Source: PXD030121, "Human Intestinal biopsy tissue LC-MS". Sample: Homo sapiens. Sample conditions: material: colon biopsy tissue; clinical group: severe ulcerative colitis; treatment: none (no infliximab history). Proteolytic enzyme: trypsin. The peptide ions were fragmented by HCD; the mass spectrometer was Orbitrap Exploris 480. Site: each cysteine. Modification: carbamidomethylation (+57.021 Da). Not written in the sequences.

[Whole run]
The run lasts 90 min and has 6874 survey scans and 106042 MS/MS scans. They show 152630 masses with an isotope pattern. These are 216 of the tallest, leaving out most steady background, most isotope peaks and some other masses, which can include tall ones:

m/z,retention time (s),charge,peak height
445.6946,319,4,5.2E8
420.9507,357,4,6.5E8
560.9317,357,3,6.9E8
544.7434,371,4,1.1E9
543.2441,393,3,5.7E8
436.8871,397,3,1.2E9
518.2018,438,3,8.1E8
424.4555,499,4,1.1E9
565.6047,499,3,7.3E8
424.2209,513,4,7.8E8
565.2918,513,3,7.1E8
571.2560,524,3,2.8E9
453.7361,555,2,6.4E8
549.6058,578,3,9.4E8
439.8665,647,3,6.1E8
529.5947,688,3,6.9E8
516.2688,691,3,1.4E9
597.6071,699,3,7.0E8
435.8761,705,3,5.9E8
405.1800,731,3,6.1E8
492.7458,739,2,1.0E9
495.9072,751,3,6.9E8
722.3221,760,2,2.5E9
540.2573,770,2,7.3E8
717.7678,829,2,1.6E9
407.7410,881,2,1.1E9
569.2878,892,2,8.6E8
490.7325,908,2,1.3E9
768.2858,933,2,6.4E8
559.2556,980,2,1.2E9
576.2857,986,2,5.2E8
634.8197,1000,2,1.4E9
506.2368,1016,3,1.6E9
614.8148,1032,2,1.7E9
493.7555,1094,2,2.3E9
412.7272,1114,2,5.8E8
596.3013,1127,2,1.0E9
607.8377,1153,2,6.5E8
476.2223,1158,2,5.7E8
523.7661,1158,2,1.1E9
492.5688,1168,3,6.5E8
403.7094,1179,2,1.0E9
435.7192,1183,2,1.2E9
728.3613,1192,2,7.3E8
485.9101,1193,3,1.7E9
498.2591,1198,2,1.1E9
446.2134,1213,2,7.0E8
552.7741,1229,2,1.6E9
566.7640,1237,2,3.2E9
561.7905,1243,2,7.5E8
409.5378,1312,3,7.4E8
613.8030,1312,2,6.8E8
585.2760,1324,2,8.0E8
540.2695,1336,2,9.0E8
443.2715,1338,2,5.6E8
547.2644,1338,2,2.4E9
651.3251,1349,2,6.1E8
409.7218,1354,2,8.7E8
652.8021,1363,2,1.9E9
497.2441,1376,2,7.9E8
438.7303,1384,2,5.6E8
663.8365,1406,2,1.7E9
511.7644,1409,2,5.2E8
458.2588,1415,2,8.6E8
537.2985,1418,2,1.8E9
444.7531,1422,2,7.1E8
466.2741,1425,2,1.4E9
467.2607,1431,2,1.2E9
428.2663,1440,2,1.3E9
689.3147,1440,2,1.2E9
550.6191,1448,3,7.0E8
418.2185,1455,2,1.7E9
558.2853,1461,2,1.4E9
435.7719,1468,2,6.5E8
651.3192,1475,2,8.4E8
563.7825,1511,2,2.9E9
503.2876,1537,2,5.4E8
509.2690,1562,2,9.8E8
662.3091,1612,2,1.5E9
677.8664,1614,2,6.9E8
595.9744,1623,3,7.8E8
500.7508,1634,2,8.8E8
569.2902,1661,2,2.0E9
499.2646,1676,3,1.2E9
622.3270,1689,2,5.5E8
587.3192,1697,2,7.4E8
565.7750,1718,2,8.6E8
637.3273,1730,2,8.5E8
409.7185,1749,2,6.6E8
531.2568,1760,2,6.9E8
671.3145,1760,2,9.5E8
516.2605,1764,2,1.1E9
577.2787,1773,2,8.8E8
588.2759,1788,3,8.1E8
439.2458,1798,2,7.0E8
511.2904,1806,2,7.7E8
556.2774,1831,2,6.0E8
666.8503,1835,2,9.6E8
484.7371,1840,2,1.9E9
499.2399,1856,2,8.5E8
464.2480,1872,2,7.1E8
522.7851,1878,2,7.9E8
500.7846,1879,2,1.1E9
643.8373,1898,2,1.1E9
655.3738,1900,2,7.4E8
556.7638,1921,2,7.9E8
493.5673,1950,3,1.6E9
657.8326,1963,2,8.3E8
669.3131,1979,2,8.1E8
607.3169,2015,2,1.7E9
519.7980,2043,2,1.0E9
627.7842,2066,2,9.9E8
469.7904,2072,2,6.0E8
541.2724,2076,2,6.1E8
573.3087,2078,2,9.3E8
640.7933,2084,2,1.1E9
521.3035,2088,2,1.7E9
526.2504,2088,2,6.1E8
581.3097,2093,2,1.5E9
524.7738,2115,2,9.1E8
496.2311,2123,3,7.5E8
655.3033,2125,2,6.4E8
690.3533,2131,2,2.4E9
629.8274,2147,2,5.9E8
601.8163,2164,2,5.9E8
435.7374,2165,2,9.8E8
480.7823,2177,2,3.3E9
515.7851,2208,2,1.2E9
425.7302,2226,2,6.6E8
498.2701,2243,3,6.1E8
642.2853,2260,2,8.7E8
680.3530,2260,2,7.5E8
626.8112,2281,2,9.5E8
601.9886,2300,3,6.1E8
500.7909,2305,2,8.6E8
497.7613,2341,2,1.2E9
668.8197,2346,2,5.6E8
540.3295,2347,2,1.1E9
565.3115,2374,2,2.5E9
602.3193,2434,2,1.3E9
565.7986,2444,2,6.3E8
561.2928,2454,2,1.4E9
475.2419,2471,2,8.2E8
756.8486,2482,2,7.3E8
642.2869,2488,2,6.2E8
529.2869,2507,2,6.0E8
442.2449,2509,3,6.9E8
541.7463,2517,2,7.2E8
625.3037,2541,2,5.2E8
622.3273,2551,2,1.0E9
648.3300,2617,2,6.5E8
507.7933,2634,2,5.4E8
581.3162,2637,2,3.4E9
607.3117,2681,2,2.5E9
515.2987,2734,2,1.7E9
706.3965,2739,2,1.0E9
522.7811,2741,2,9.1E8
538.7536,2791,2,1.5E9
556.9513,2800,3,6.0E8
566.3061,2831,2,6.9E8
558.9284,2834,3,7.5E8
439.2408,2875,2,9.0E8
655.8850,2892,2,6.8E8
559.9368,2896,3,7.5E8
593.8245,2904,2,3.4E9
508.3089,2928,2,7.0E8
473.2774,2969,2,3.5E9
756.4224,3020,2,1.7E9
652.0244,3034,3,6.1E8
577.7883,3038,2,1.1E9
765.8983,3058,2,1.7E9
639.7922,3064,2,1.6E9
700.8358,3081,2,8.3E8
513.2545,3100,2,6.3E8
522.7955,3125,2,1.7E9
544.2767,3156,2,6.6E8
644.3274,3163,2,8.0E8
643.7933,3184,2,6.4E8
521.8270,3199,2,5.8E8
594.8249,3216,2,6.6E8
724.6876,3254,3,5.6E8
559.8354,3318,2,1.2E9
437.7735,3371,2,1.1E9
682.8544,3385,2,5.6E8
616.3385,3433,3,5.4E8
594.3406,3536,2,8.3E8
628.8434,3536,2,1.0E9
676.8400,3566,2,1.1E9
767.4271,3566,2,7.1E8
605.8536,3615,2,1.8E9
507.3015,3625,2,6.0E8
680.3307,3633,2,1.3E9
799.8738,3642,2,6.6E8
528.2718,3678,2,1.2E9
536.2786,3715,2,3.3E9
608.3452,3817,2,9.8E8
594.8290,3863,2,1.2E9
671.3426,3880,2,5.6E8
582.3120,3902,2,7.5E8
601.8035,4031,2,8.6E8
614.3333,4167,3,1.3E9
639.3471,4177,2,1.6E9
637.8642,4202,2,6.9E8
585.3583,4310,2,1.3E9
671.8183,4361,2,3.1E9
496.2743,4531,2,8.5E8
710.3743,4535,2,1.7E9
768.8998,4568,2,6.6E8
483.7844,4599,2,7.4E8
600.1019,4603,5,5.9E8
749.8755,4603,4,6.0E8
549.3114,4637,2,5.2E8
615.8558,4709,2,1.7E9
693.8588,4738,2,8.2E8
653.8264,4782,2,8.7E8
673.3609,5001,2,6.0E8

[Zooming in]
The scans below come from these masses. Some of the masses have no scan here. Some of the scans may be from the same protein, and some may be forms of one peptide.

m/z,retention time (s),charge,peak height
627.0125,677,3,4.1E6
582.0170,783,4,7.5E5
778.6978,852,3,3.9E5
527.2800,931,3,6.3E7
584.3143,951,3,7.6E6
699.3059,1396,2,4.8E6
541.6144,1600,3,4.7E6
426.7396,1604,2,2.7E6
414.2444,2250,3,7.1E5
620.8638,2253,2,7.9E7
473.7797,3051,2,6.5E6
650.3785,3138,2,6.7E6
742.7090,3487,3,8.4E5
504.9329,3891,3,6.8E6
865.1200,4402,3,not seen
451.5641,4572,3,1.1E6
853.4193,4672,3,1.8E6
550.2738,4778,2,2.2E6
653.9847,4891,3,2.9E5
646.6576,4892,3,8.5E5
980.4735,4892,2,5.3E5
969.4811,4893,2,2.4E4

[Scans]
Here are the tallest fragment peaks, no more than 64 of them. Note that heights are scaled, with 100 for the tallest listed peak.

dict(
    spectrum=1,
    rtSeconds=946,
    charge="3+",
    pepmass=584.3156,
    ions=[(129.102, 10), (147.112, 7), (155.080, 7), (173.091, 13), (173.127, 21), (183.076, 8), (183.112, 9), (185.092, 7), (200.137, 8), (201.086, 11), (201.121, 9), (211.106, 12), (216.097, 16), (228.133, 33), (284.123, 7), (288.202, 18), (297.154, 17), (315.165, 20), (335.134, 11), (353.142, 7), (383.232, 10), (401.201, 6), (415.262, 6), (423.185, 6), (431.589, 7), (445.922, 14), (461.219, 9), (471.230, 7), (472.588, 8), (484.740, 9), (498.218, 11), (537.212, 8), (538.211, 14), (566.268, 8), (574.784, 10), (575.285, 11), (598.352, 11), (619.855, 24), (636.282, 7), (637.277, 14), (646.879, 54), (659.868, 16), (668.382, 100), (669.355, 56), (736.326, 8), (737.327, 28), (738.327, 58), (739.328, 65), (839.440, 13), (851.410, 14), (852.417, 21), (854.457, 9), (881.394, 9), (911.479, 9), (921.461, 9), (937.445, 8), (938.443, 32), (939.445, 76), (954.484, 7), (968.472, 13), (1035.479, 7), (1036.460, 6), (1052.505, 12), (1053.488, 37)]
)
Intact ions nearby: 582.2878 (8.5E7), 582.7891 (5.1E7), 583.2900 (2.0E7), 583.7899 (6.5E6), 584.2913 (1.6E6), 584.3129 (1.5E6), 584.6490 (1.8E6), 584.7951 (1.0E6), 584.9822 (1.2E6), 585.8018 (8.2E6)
Best candidate: EATNPPVIQEEKPK(carb)K
Confidence: unlikely
Other possibilities: EATNPPVIQEEKPKK(carb) (unlikely)
The doubt is over which residue is modified.
Protein: Protein disulfide-isomerase A3 (PDIA3, P30101), if the peptide is right
Assignments for the leading candidate:
129.102 y1-H2O
147.112 y1
173.091 a2
183.076 b2-H2O
201.086 b2
284.123 b3-H2O
415.262 y3
619.855 y10(2+)
659.868 y11-NH3(2+)
668.382 y11(2+)

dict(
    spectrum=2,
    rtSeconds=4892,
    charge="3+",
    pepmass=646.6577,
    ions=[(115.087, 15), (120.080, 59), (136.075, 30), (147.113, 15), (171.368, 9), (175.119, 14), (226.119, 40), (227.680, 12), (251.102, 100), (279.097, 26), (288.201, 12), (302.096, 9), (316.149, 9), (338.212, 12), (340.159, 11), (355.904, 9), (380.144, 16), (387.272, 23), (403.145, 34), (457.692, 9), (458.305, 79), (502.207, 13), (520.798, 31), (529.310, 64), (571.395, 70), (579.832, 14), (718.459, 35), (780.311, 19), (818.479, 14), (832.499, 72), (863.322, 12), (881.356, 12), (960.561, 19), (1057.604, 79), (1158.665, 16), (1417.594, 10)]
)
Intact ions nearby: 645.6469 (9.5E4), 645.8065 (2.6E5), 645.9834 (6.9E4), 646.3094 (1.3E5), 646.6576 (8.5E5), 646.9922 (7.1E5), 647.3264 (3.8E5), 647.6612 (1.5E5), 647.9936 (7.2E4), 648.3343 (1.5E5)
Best candidate: DYTGEDVTPQNFLAVLR
Confidence: confident
Protein: Legumain (LGMN, Q99538)
Assignments:
120.080 immonium F
136.075 immonium Y
175.119 y1
226.119 int(PQ)
251.102 a2
279.097 b2
288.201 y2
302.096 int(GED)
316.149 int(DVT)
340.159 int(PQN)
380.144 b3
387.272 y3
403.145 int(TGED)
458.305 y4
520.798 y9-NH3(2+)
529.310 y9(2+)
571.395 y5
579.832 y10(2+)
718.459 y6
780.311 b7
832.499 y7
881.356 b8
960.561 y8
1057.604 y9
1158.665 y10

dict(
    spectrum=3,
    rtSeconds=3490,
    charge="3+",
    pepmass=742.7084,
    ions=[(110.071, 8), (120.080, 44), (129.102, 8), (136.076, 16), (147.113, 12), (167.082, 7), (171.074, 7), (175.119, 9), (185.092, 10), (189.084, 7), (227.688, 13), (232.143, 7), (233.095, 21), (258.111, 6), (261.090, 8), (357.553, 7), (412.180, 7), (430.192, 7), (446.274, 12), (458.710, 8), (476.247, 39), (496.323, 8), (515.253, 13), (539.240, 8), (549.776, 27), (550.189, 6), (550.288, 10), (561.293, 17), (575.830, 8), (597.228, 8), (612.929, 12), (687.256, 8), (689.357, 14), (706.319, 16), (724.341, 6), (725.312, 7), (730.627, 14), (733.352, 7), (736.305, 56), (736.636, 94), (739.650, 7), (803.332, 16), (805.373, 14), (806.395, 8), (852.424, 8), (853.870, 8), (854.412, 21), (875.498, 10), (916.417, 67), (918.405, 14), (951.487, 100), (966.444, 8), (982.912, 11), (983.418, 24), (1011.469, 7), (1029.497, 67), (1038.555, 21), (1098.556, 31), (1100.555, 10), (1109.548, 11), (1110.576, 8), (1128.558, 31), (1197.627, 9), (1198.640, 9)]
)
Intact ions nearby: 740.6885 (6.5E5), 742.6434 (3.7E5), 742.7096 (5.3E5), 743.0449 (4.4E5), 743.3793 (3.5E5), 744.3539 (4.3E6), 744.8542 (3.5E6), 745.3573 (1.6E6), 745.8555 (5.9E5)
Best candidate: FTDHGSTGILVFPNEDLHVK
Confidence: probable
Protein: Legumain (LGMN, Q99538)
Assignments:
110.071 immonium H
120.080 immonium F
129.102 y1-H2O
147.113 y1
458.710 b9(2+)
476.247 y8(2+)
496.323 y4
515.253 b10(2+)
549.776 y9(2+)
803.332 b8
916.417 b9
951.487 y8
1029.497 b10
1098.556 y9
1128.558 b11
1197.627 y10
1198.640 y10 13C

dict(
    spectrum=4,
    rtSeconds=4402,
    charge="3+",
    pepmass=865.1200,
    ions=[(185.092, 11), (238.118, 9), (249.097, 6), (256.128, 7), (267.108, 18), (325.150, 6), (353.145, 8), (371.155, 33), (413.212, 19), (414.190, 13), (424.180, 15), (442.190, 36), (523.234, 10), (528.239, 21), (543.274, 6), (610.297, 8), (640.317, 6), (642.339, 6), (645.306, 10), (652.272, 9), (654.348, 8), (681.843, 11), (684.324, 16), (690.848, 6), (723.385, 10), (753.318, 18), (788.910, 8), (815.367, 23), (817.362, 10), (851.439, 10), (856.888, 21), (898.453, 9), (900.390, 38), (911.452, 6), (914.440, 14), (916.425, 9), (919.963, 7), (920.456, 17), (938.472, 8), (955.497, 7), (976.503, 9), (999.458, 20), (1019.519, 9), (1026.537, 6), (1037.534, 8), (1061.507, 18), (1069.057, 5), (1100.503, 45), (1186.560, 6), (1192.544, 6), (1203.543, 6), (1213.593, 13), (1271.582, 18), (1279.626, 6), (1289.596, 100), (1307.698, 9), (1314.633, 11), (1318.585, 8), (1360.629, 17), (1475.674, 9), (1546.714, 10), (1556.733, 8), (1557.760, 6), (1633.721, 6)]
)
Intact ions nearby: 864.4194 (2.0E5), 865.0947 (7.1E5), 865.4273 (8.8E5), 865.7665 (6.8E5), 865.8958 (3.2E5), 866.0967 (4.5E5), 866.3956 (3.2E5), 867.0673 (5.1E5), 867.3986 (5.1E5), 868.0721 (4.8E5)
Best candidate: VSGGLEVLAEK(carb)CPNLTHLNLSGNK
Confidence: unlikely
Other possibilities: VSGGLEVLAEKCPNLTHLNLSGNK(carb) (unlikely)
The doubt is over which residue is modified.
Protein: Acidic leucine-rich nuclear phosphoprotein 32 family member A (ANP32A, P39687), if the peptide is right
Assignments for the leading candidate:
543.274 b6
642.339 b7
654.348 y12(2+)
911.452 y16-NH3(2+)
919.963 y16(2+)
955.497 b10
976.503 y17(2+)
1307.698 y12

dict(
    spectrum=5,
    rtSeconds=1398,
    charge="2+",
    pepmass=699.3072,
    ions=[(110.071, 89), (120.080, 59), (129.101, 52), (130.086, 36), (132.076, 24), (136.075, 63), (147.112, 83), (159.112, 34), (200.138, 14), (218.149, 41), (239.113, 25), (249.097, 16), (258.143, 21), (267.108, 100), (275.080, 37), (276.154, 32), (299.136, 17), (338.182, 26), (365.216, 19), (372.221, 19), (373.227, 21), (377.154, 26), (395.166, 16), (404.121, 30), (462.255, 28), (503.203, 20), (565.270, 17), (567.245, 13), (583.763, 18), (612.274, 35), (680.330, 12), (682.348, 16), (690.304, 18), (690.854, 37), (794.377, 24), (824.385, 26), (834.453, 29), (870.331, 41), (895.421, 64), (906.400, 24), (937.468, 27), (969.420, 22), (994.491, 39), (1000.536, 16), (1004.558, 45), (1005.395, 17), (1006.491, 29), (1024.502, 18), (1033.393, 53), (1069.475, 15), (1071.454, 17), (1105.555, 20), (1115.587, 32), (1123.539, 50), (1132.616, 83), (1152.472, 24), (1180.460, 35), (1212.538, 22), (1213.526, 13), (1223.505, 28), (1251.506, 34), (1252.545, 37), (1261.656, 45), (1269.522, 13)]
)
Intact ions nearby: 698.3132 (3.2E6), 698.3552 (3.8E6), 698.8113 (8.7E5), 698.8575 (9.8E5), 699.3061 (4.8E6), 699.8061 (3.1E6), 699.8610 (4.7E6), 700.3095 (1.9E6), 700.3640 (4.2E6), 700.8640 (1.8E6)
Best candidate: NCEVTNLNDYR
Confidence: confident
Protein: Acidic leucine-rich nuclear phosphoprotein 32 family member A (ANP32A, P39687) (or a close relative)
Assignments:
136.075 immonium Y
275.080 b2
338.182 y2
404.121 b3
567.245 y4
680.330 y5
690.304 precursor-H2O(2+)
794.377 y6
895.421 y7
994.491 y8
1123.539 y9
1223.505 b10

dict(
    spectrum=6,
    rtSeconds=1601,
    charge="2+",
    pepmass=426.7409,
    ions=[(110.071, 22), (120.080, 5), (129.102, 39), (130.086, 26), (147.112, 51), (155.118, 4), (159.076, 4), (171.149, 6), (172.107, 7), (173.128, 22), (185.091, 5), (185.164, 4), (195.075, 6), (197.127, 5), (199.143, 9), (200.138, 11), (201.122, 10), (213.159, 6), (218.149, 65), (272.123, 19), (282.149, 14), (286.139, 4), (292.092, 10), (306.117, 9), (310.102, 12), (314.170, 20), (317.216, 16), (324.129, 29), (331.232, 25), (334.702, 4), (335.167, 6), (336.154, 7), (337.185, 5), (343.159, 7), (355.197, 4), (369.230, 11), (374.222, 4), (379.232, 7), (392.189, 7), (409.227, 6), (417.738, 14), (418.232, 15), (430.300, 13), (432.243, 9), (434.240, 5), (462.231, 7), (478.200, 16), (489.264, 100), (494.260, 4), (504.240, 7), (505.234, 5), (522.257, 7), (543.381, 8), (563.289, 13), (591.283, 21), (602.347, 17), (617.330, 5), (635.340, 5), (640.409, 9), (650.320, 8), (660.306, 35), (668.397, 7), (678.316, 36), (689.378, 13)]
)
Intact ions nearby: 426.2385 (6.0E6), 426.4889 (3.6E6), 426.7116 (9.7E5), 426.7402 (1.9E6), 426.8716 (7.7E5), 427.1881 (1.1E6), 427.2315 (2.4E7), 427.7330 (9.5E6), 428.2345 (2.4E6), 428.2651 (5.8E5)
Best candidate: DPN(-nh3)IVIAK
Confidence: possible
Protein: Protein disulfide-isomerase A3 (PDIA3, P30101), if the peptide is right
Assignments:
129.102 y1-H2O
130.086 y1-NH3
147.112 y1
185.091 a2
195.075 b2-H2O
200.138 y2-H2O
201.122 y2-NH3
218.149 y2
292.092 b3-H2O
310.102 b3
331.232 y3
369.230 y7(2+)
417.738 precursor-H2O(2+)
418.232 precursor-NH3(2+)
430.300 y4
494.260 a5
504.240 b5-H2O
522.257 b5
543.381 y5
617.330 b6-H2O
635.340 b6

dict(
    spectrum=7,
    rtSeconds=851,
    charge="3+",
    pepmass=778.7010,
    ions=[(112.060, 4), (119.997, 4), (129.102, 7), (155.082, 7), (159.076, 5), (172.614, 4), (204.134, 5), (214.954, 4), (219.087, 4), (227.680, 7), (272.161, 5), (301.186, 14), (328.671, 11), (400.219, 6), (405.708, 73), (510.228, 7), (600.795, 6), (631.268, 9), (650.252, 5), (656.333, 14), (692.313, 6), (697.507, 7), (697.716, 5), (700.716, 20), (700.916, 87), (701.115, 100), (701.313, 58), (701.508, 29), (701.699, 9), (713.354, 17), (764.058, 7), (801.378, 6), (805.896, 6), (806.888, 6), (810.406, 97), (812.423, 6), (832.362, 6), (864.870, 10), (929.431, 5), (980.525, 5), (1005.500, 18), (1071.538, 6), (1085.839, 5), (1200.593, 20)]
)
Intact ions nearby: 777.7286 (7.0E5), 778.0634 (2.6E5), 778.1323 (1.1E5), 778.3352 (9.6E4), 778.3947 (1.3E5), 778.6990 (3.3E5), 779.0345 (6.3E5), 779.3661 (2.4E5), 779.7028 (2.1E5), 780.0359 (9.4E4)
Best candidate: unidentified

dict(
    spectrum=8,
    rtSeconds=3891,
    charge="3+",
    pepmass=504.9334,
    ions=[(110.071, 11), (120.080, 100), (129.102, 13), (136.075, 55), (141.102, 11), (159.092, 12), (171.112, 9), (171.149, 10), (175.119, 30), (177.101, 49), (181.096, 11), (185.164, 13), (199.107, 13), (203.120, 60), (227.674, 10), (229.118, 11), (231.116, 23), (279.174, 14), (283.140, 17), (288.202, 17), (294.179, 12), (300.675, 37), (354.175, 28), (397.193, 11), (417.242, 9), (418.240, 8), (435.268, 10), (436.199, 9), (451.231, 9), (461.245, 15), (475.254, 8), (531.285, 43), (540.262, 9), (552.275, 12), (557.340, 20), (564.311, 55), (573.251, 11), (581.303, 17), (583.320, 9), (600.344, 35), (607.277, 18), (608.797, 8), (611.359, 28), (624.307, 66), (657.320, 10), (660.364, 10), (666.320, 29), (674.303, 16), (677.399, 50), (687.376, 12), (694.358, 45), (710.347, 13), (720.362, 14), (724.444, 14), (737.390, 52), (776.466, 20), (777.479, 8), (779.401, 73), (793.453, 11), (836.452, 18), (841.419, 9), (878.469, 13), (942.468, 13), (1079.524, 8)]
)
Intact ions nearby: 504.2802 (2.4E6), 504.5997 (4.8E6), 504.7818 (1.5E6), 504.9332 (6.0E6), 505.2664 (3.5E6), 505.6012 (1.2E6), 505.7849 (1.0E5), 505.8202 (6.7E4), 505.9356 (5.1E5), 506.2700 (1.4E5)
Best candidate: GFPTIYFSPANKK(carb)
Confidence: unlikely
Other possibilities: GFPTIYFSPANK(carb)K (unlikely)
The doubt is over which residue is modified.
Protein: Protein disulfide-isomerase A3 (PDIA3, P30101), if the peptide is right
Assignments for the leading candidate:
120.080 immonium F
136.075 immonium Y
177.101 a2
283.140 int(PAN)
300.675 y5(2+)
475.254 int(PTIY)
583.320 y5-NH3
600.344 y5
687.376 y6

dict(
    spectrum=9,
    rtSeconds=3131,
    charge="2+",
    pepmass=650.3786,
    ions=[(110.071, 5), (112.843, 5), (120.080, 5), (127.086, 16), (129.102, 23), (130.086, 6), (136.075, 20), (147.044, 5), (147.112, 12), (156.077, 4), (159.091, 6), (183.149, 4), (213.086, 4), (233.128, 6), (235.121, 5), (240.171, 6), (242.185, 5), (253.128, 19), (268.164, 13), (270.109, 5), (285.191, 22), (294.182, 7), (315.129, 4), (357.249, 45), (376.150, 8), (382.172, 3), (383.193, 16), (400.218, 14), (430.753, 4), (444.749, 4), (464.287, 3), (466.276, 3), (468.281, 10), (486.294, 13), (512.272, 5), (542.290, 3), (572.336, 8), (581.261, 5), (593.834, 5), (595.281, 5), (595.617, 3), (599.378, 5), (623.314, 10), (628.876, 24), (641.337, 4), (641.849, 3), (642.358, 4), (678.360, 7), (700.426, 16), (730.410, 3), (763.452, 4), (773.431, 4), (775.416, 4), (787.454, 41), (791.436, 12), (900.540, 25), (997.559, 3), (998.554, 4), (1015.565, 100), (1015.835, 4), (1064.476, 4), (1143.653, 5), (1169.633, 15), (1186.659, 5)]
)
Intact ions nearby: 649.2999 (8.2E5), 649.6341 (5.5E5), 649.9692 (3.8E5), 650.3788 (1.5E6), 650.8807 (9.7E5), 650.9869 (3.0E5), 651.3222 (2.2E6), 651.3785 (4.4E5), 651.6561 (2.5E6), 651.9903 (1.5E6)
Best candidate: IK(carb)DLSTIEPLK
Confidence: probable
Protein: Acidic leucine-rich nuclear phosphoprotein 32 family member A (ANP32A, P39687) (or a close relative)
Assignments:
129.102 y1-H2O
130.086 y1-NH3
147.112 y1
242.185 y2-H2O
268.164 b2-NH3
285.191 b2
357.249 y3
383.193 b3-NH3
400.218 b3
468.281 y4-H2O
486.294 y4
512.272 b9-NH3(2+)
593.834 y10(2+)
599.378 y5
700.426 y6
787.454 y7
900.540 y8
997.559 y9-H2O
998.554 y9-H2O 13C
1015.565 y9
1169.633 y10-NH3
1186.659 y10

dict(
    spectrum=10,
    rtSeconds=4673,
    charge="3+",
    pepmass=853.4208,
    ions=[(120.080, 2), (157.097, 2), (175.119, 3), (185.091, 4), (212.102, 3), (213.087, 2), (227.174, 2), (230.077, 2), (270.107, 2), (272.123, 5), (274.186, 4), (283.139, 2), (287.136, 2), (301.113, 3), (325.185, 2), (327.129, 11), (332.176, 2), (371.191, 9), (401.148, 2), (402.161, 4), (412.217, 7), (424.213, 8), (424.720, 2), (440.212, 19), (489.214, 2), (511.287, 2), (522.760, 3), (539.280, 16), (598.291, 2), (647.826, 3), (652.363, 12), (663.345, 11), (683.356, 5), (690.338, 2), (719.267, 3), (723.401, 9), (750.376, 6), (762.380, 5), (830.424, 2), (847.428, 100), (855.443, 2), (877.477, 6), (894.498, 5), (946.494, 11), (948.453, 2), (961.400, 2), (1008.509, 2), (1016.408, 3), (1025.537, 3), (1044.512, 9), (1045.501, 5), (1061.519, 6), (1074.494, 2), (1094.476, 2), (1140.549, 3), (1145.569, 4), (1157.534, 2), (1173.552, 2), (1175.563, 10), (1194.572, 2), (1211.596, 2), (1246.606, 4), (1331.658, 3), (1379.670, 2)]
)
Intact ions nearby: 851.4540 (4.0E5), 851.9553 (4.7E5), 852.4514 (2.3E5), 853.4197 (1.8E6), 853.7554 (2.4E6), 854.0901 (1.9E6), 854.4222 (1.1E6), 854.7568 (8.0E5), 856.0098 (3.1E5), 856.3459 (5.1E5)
Best candidate: DPNIVIAK(carb)MDATANDVPSPYEVR
Confidence: probable
Protein: Protein disulfide-isomerase A3 (PDIA3, P30101)
Assignments:
175.119 y1
185.091 a2
212.102 int(PN)
213.087 b2
230.077 int(ND)
274.186 y2
301.113 int(AND)
325.185 int(PNI)
327.129 b3
332.176 y5(2+)
402.161 int(TAND)
412.217 a4
424.213 y7(2+)
440.212 b4
489.214 int(AK(carb)MD)
511.287 a5
539.280 b5
647.826 b12-H2O(2+)
652.363 b6
663.345 y5
723.401 b7
750.376 y6
847.428 y7
877.477 b8-NH3
894.498 b8
946.494 y8
948.453 b18(2+)
1008.509 b9-NH3
1025.537 b9
1061.519 y9
1140.549 b10
1175.563 y10
1194.572 b11-NH3
1211.596 b11
1246.606 y11

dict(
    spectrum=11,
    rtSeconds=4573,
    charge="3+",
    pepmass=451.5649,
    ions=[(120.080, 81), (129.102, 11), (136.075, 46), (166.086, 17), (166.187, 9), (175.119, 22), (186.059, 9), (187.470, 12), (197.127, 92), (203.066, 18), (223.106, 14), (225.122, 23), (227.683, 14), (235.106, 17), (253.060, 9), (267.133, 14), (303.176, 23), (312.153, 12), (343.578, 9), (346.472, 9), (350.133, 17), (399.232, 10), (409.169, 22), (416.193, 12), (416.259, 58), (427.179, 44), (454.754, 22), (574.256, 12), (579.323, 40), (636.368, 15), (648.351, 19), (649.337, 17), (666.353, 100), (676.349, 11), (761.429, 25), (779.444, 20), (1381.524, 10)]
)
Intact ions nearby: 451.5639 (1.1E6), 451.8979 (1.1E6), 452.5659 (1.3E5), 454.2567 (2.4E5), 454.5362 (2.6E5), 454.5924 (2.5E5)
Best candidate: (pyro)-ELSDFISYLQR
Confidence: likely
Protein: Protein disulfide-isomerase A3 (PDIA3, P30101), if the peptide is right
Assignments:
120.080 immonium F
136.075 immonium Y
175.119 y1
197.127 a2
203.066 int(SD)
225.122 b2
303.176 y2
312.153 b3
350.133 int(SDF)
399.232 y3-NH3
409.169 b4-H2O
416.259 y3
427.179 b4
454.754 y7-H2O(2+)
574.256 b5
579.323 y4
648.351 y5-H2O
649.337 y5-NH3
666.353 y5
761.429 y6-H2O
779.444 y6

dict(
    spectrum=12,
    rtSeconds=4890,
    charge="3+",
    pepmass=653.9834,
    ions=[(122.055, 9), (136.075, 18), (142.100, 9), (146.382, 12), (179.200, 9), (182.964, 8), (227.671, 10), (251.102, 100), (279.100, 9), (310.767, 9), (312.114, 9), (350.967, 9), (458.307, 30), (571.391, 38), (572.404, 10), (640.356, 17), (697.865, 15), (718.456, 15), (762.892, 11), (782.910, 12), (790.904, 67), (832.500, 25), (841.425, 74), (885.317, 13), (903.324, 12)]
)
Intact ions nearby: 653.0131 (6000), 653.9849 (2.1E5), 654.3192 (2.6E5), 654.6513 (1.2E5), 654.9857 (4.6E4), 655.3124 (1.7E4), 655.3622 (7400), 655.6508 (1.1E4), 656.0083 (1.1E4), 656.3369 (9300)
Relative to scan 2, this peptide measures about 21.98 Da heavier. Recurring here: scan 2's b2, y4, y5, y6 and y7. Moved by the same mass: scan 2's b8 to 903.324.
Best candidate: DYTGEDVTPQNFLAVLR + a sodium ion in place of a proton (+21.982 Da) (site open)
Confidence: probable
Protein: Legumain (LGMN, Q99538)
Assignments:
136.075 immonium Y
251.102 a2
279.100 b2
458.307 y4
571.391 y5
697.865 y12(2+)
718.456 y6
790.904 y14(2+)
832.500 y7
841.425 y15(2+)
885.317 b8-H2O
903.324 b8

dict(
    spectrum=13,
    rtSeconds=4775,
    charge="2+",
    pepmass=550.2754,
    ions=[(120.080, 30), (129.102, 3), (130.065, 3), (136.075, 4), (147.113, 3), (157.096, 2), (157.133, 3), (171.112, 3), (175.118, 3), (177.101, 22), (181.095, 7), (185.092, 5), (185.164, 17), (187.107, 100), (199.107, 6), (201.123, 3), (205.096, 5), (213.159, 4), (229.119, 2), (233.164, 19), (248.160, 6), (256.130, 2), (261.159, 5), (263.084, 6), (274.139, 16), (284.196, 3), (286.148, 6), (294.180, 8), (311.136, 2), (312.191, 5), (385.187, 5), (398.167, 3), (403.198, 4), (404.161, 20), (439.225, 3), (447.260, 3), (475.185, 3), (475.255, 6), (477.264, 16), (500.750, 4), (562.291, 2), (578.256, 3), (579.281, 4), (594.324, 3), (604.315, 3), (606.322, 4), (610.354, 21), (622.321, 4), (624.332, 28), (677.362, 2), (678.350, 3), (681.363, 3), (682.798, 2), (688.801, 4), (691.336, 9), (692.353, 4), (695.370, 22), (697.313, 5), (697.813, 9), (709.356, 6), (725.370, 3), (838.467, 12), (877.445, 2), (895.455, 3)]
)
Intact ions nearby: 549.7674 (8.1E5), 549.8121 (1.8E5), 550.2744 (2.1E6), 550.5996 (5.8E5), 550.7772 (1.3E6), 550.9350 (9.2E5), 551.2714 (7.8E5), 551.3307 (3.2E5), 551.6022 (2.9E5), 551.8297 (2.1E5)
Best candidate: GFPTIYFSPA
Confidence: possible
Protein: Protein disulfide-isomerase A3 (PDIA3, P30101), if the peptide is right
Assignments:
120.080 immonium F
136.075 immonium Y
177.101 a2
187.107 y2
205.096 b2
256.130 y3-H2O
274.139 y3
294.180 int(PTI-H2O)
312.191 int(PTI)
385.187 b4-H2O
398.167 int(YFS)
403.198 b4
475.255 int(PTIY)
622.321 int(PTIYF)
709.356 int(PTIYFS)
877.445 y8-H2O
895.455 y8

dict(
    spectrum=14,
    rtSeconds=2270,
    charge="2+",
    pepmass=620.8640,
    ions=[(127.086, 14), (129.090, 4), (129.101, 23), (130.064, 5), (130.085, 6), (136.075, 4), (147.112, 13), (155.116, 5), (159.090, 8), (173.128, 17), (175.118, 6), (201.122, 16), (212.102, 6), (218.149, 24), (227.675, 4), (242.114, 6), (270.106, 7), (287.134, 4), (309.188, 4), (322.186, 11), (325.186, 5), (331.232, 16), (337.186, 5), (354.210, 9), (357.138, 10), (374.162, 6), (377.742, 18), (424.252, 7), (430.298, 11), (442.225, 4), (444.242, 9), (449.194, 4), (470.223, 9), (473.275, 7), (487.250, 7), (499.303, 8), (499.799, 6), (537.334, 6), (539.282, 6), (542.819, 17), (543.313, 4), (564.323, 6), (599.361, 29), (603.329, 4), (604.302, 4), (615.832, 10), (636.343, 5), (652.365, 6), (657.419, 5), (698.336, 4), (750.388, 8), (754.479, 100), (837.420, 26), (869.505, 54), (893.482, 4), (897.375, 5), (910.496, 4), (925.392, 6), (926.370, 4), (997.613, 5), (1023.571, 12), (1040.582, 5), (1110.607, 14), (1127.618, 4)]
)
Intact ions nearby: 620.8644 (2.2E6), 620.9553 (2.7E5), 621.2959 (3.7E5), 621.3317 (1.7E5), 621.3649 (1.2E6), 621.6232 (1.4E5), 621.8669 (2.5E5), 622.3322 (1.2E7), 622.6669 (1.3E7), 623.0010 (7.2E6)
Best candidate: (carb)-LSKDPNIVIAK
Confidence: probable
Protein: Protein disulfide-isomerase A3 (PDIA3, P30101)
Assignments:
129.101 a1
130.085 y1-NH3
147.112 y1
201.122 y2-NH3
212.102 int(PN)
218.149 y2
325.186 int(PNI)
331.232 y3
354.210 b3-H2O
377.742 y7(2+)
424.252 int(PNIV)
430.298 y4
470.223 b4-NH3
487.250 b4
499.303 y9(2+)
537.334 int(PNIVI)
542.819 y10(2+)
698.336 b6
754.479 y7
869.505 y8
910.496 b8
1023.571 b9

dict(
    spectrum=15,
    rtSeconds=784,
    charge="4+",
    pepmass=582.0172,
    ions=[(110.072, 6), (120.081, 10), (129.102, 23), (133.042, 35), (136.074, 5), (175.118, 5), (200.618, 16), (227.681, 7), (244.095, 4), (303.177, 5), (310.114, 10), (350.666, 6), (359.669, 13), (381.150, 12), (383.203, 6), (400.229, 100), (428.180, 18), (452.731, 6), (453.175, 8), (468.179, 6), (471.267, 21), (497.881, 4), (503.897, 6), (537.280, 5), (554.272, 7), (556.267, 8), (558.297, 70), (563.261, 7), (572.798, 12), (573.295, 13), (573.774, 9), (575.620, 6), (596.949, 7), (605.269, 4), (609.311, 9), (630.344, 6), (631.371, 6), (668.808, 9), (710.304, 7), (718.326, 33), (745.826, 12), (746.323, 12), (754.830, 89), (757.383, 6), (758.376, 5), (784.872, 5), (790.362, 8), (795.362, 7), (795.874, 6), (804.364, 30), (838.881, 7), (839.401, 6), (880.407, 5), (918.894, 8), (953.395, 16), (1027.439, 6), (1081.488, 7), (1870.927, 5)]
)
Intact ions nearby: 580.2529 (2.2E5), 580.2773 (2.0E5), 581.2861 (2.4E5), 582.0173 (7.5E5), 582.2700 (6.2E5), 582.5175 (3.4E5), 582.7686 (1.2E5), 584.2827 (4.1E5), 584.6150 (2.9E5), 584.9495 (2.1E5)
Best candidate: GDHASLENEKPGTGDVCSAPAGR
Confidence: confident
Protein: Raftlin (RFTN1, Q14699)
Assignments:
110.072 immonium H
133.042 immonium C(cam)
175.118 y1
200.618 y4(2+)
303.177 y3
310.114 b3
350.666 y7-H2O(2+)
359.669 y7(2+)
381.150 b4
383.203 y4-NH3
400.229 y4
468.179 b5
471.267 y5
558.297 y6
563.261 b6-H2O
668.808 b13(2+)
710.304 b7
718.326 y7
745.826 b15-H2O(2+)
746.323 b15-NH3(2+)
754.830 b15(2+)
795.362 b16-H2O(2+)
804.364 b16(2+)
918.894 b18-H2O(2+)
953.395 b9
1081.488 b10

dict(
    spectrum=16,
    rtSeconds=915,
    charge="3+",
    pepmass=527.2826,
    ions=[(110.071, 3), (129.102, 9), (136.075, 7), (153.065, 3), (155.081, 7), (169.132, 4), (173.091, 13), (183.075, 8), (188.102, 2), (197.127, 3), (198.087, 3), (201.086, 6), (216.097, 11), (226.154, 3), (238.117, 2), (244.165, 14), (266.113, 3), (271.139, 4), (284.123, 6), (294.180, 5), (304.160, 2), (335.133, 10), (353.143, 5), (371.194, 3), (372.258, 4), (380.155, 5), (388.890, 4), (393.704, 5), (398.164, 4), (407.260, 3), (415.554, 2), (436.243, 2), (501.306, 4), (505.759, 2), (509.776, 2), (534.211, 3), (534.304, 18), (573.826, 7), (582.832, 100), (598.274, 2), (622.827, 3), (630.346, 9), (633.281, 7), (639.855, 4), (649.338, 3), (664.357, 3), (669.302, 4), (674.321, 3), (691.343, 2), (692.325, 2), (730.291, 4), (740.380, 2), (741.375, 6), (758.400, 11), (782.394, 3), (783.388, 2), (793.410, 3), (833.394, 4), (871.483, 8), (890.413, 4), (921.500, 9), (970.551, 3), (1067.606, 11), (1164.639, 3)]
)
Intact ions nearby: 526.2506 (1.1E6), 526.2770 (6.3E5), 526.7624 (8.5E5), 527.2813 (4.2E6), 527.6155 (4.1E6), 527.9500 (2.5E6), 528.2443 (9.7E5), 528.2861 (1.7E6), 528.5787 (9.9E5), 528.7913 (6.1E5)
Best candidate: EATNPPVIQEEKPK
Confidence: confident
Protein: Protein disulfide-isomerase A3 (PDIA3, P30101)
Assignments:
129.102 y1-H2O
169.132 int(PV-CO)
173.091 a2
183.075 b2-H2O
188.102 int(TN-CO)
197.127 int(PV)
198.087 int(TN-H2O)
201.086 b2
216.097 int(TN)
226.154 y2-H2O
244.165 y2
284.123 b3-H2O
294.180 int(PPV)
371.194 y6-NH3(2+)
372.258 y3
398.164 b4-H2O
407.260 int(PPVI)
436.243 y7(2+)
501.306 y4
534.304 y9(2+)
573.826 y10-H2O(2+)
582.832 y10(2+)
630.346 y5
639.855 y11(2+)
691.343 b7-H2O
692.325 b7-NH3
740.380 y6-H2O
741.375 y6-NH3
758.400 y6
871.483 y7
970.551 y8
1067.606 y9

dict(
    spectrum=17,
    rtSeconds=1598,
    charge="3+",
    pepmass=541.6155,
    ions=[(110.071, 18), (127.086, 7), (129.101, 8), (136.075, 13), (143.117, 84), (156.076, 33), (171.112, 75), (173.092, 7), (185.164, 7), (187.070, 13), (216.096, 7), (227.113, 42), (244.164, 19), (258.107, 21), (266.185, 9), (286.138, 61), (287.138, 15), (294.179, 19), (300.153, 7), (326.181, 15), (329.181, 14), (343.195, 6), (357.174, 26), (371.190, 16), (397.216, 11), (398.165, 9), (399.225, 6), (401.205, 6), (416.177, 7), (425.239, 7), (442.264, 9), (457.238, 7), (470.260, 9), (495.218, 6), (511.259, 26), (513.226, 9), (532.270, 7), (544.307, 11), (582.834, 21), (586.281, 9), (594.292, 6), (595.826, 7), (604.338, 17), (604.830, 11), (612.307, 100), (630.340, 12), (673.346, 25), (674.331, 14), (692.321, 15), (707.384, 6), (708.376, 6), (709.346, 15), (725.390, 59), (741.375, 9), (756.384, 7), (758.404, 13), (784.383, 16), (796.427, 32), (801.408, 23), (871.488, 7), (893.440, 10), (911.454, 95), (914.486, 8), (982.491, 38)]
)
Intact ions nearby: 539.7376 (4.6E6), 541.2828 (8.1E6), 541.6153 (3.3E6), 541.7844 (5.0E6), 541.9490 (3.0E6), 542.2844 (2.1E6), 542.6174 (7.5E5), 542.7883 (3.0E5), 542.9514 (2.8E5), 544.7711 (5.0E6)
Relative to scan 16, the neutral mass is about 43.00 Da heavier. The peaks in common include scan 16's y2. Moved by the same mass, divided by the ion's charge: scan 16's y4 to 544.307, y5 to 673.346, y6 to 801.408, y7 to 914.486, y10(2+) to 604.338.
Best candidate: EATNPPVIQEEK(carb)PK
Confidence: probable
Protein: Protein disulfide-isomerase A3 (PDIA3, P30101)
Assignments:
129.101 y1-H2O
173.092 a2
244.164 y2
398.165 b4-H2O
401.205 y6(2+)
416.177 b4
495.218 b5-H2O
513.226 b5
544.307 y4
595.826 y10-NH3(2+)
604.338 y10(2+)
673.346 y5
692.321 b7-NH3
709.346 b7
784.383 y6-NH3
801.408 y6
914.486 y7

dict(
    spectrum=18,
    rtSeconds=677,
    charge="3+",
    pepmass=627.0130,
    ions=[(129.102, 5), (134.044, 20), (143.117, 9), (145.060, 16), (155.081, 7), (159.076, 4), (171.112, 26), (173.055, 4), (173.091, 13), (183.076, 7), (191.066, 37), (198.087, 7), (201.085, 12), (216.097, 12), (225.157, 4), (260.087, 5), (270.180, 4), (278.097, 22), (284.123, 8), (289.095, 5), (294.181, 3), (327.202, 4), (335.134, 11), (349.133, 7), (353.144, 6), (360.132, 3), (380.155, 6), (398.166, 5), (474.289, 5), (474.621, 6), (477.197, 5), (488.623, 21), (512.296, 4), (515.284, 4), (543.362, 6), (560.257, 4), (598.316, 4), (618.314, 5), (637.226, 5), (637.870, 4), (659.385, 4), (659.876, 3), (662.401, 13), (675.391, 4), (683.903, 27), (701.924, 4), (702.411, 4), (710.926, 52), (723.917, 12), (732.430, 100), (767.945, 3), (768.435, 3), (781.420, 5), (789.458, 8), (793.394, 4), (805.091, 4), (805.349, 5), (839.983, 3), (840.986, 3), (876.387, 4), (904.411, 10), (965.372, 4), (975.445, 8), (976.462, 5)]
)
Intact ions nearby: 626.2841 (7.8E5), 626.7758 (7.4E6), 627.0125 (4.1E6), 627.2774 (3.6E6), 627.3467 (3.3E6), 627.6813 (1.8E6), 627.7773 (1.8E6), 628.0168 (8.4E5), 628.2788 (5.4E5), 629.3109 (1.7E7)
Best candidate: EATNPPVIQEEKPKKK(carb)
Confidence: unlikely
Other possibilities: EATNPPVIQEEKPKK(carb)K (unlikely); EATNPPVIQEEKPK(carb)KK (unlikely)
The doubt is over which residue is modified.
Protein: Protein disulfide-isomerase A3 (PDIA3, P30101), if the peptide is right
Assignments for the leading candidate:
173.091 a2
183.076 b2-H2O
201.085 b2
284.123 b3-H2O
294.181 int(PPV)
398.166 b4-H2O
543.362 y4
675.391 y11-NH3(2+)
683.903 y11(2+)
723.917 y12-NH3(2+)
732.430 y12(2+)
781.420 b14(2+)
789.458 y13(2+)
839.983 y14(2+)

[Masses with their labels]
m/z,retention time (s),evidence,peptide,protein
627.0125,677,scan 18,EATNPPVIQEEKPKKK(carb) (only a guess),"PDIA3, if the peptide is right"
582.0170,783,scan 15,GDHASLENEKPGTGDVCSAPAGR,RFTN1
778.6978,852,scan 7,no label,-
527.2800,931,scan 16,EATNPPVIQEEKPK,PDIA3
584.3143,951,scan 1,EATNPPVIQEEKPK(carb)K (only a guess),"PDIA3, if the peptide is right"
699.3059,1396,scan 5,NCEVTNLNDYR,ANP32A (or a close relative)
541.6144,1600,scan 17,EATNPPVIQEEK(carb)PK,PDIA3
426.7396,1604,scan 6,DPN(-nh3)IVIAK (only a guess),"PDIA3, if the peptide is right"
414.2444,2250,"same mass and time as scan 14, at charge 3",(carb)-LSKDPNIVIAK,PDIA3
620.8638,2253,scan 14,(carb)-LSKDPNIVIAK,PDIA3
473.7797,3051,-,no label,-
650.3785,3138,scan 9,IK(carb)DLSTIEPLK,ANP32A (or a close relative)
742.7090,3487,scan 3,FTDHGSTGILVFPNEDLHVK,LGMN
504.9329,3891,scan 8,GFPTIYFSPANKK(carb) (only a guess),"PDIA3, if the peptide is right"
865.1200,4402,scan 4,VSGGLEVLAEK(carb)CPNLTHLNLSGNK (only a guess),"ANP32A, if the peptide is right"
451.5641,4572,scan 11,(pyro)-ELSDFISYLQR (uncertain),"PDIA3, if the peptide is right"
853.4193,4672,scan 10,DPNIVIAK(carb)MDATANDVPSPYEVR,PDIA3
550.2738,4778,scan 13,GFPTIYFSPA (uncertain),"PDIA3, if the peptide is right"
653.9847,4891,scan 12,"DYTGEDVTPQNFLAVLR and a sodium ion in place of a proton (+21.982 Da), position not fixed by the fragments",LGMN
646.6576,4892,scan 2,DYTGEDVTPQNFLAVLR,LGMN
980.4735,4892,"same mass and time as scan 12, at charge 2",DYTGEDVTPQNFLAVLR + a sodium ion in place of a proton (+21.982 Da) (site open),LGMN
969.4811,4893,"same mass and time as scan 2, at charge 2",DYTGEDVTPQNFLAVLR,LGMN

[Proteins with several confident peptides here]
- Scans 2, 3 and 12: 2 peptides of Legumain (LGMN, Q99538). These scans cover residues 102-118 and 145-164 of its 433 residues.
- Scans 5 and 9: 2 peptides of Acidic leucine-rich nuclear phosphoprotein 32 family member A (ANP32A, P39687). These scans cover residues 100-110 and 122-132 of its 249 residues. Each could also come from a close relative. Scan 4 may belong here too.
- Scans 10, 14, 16 and 17: 3 peptides of Protein disulfide-isomerase A3 (PDIA3, P30101). These scans cover residues 423-448 and 483-496 of its 505 residues. Scans 1, 6, 8, 11, 13 and 18 may belong here too.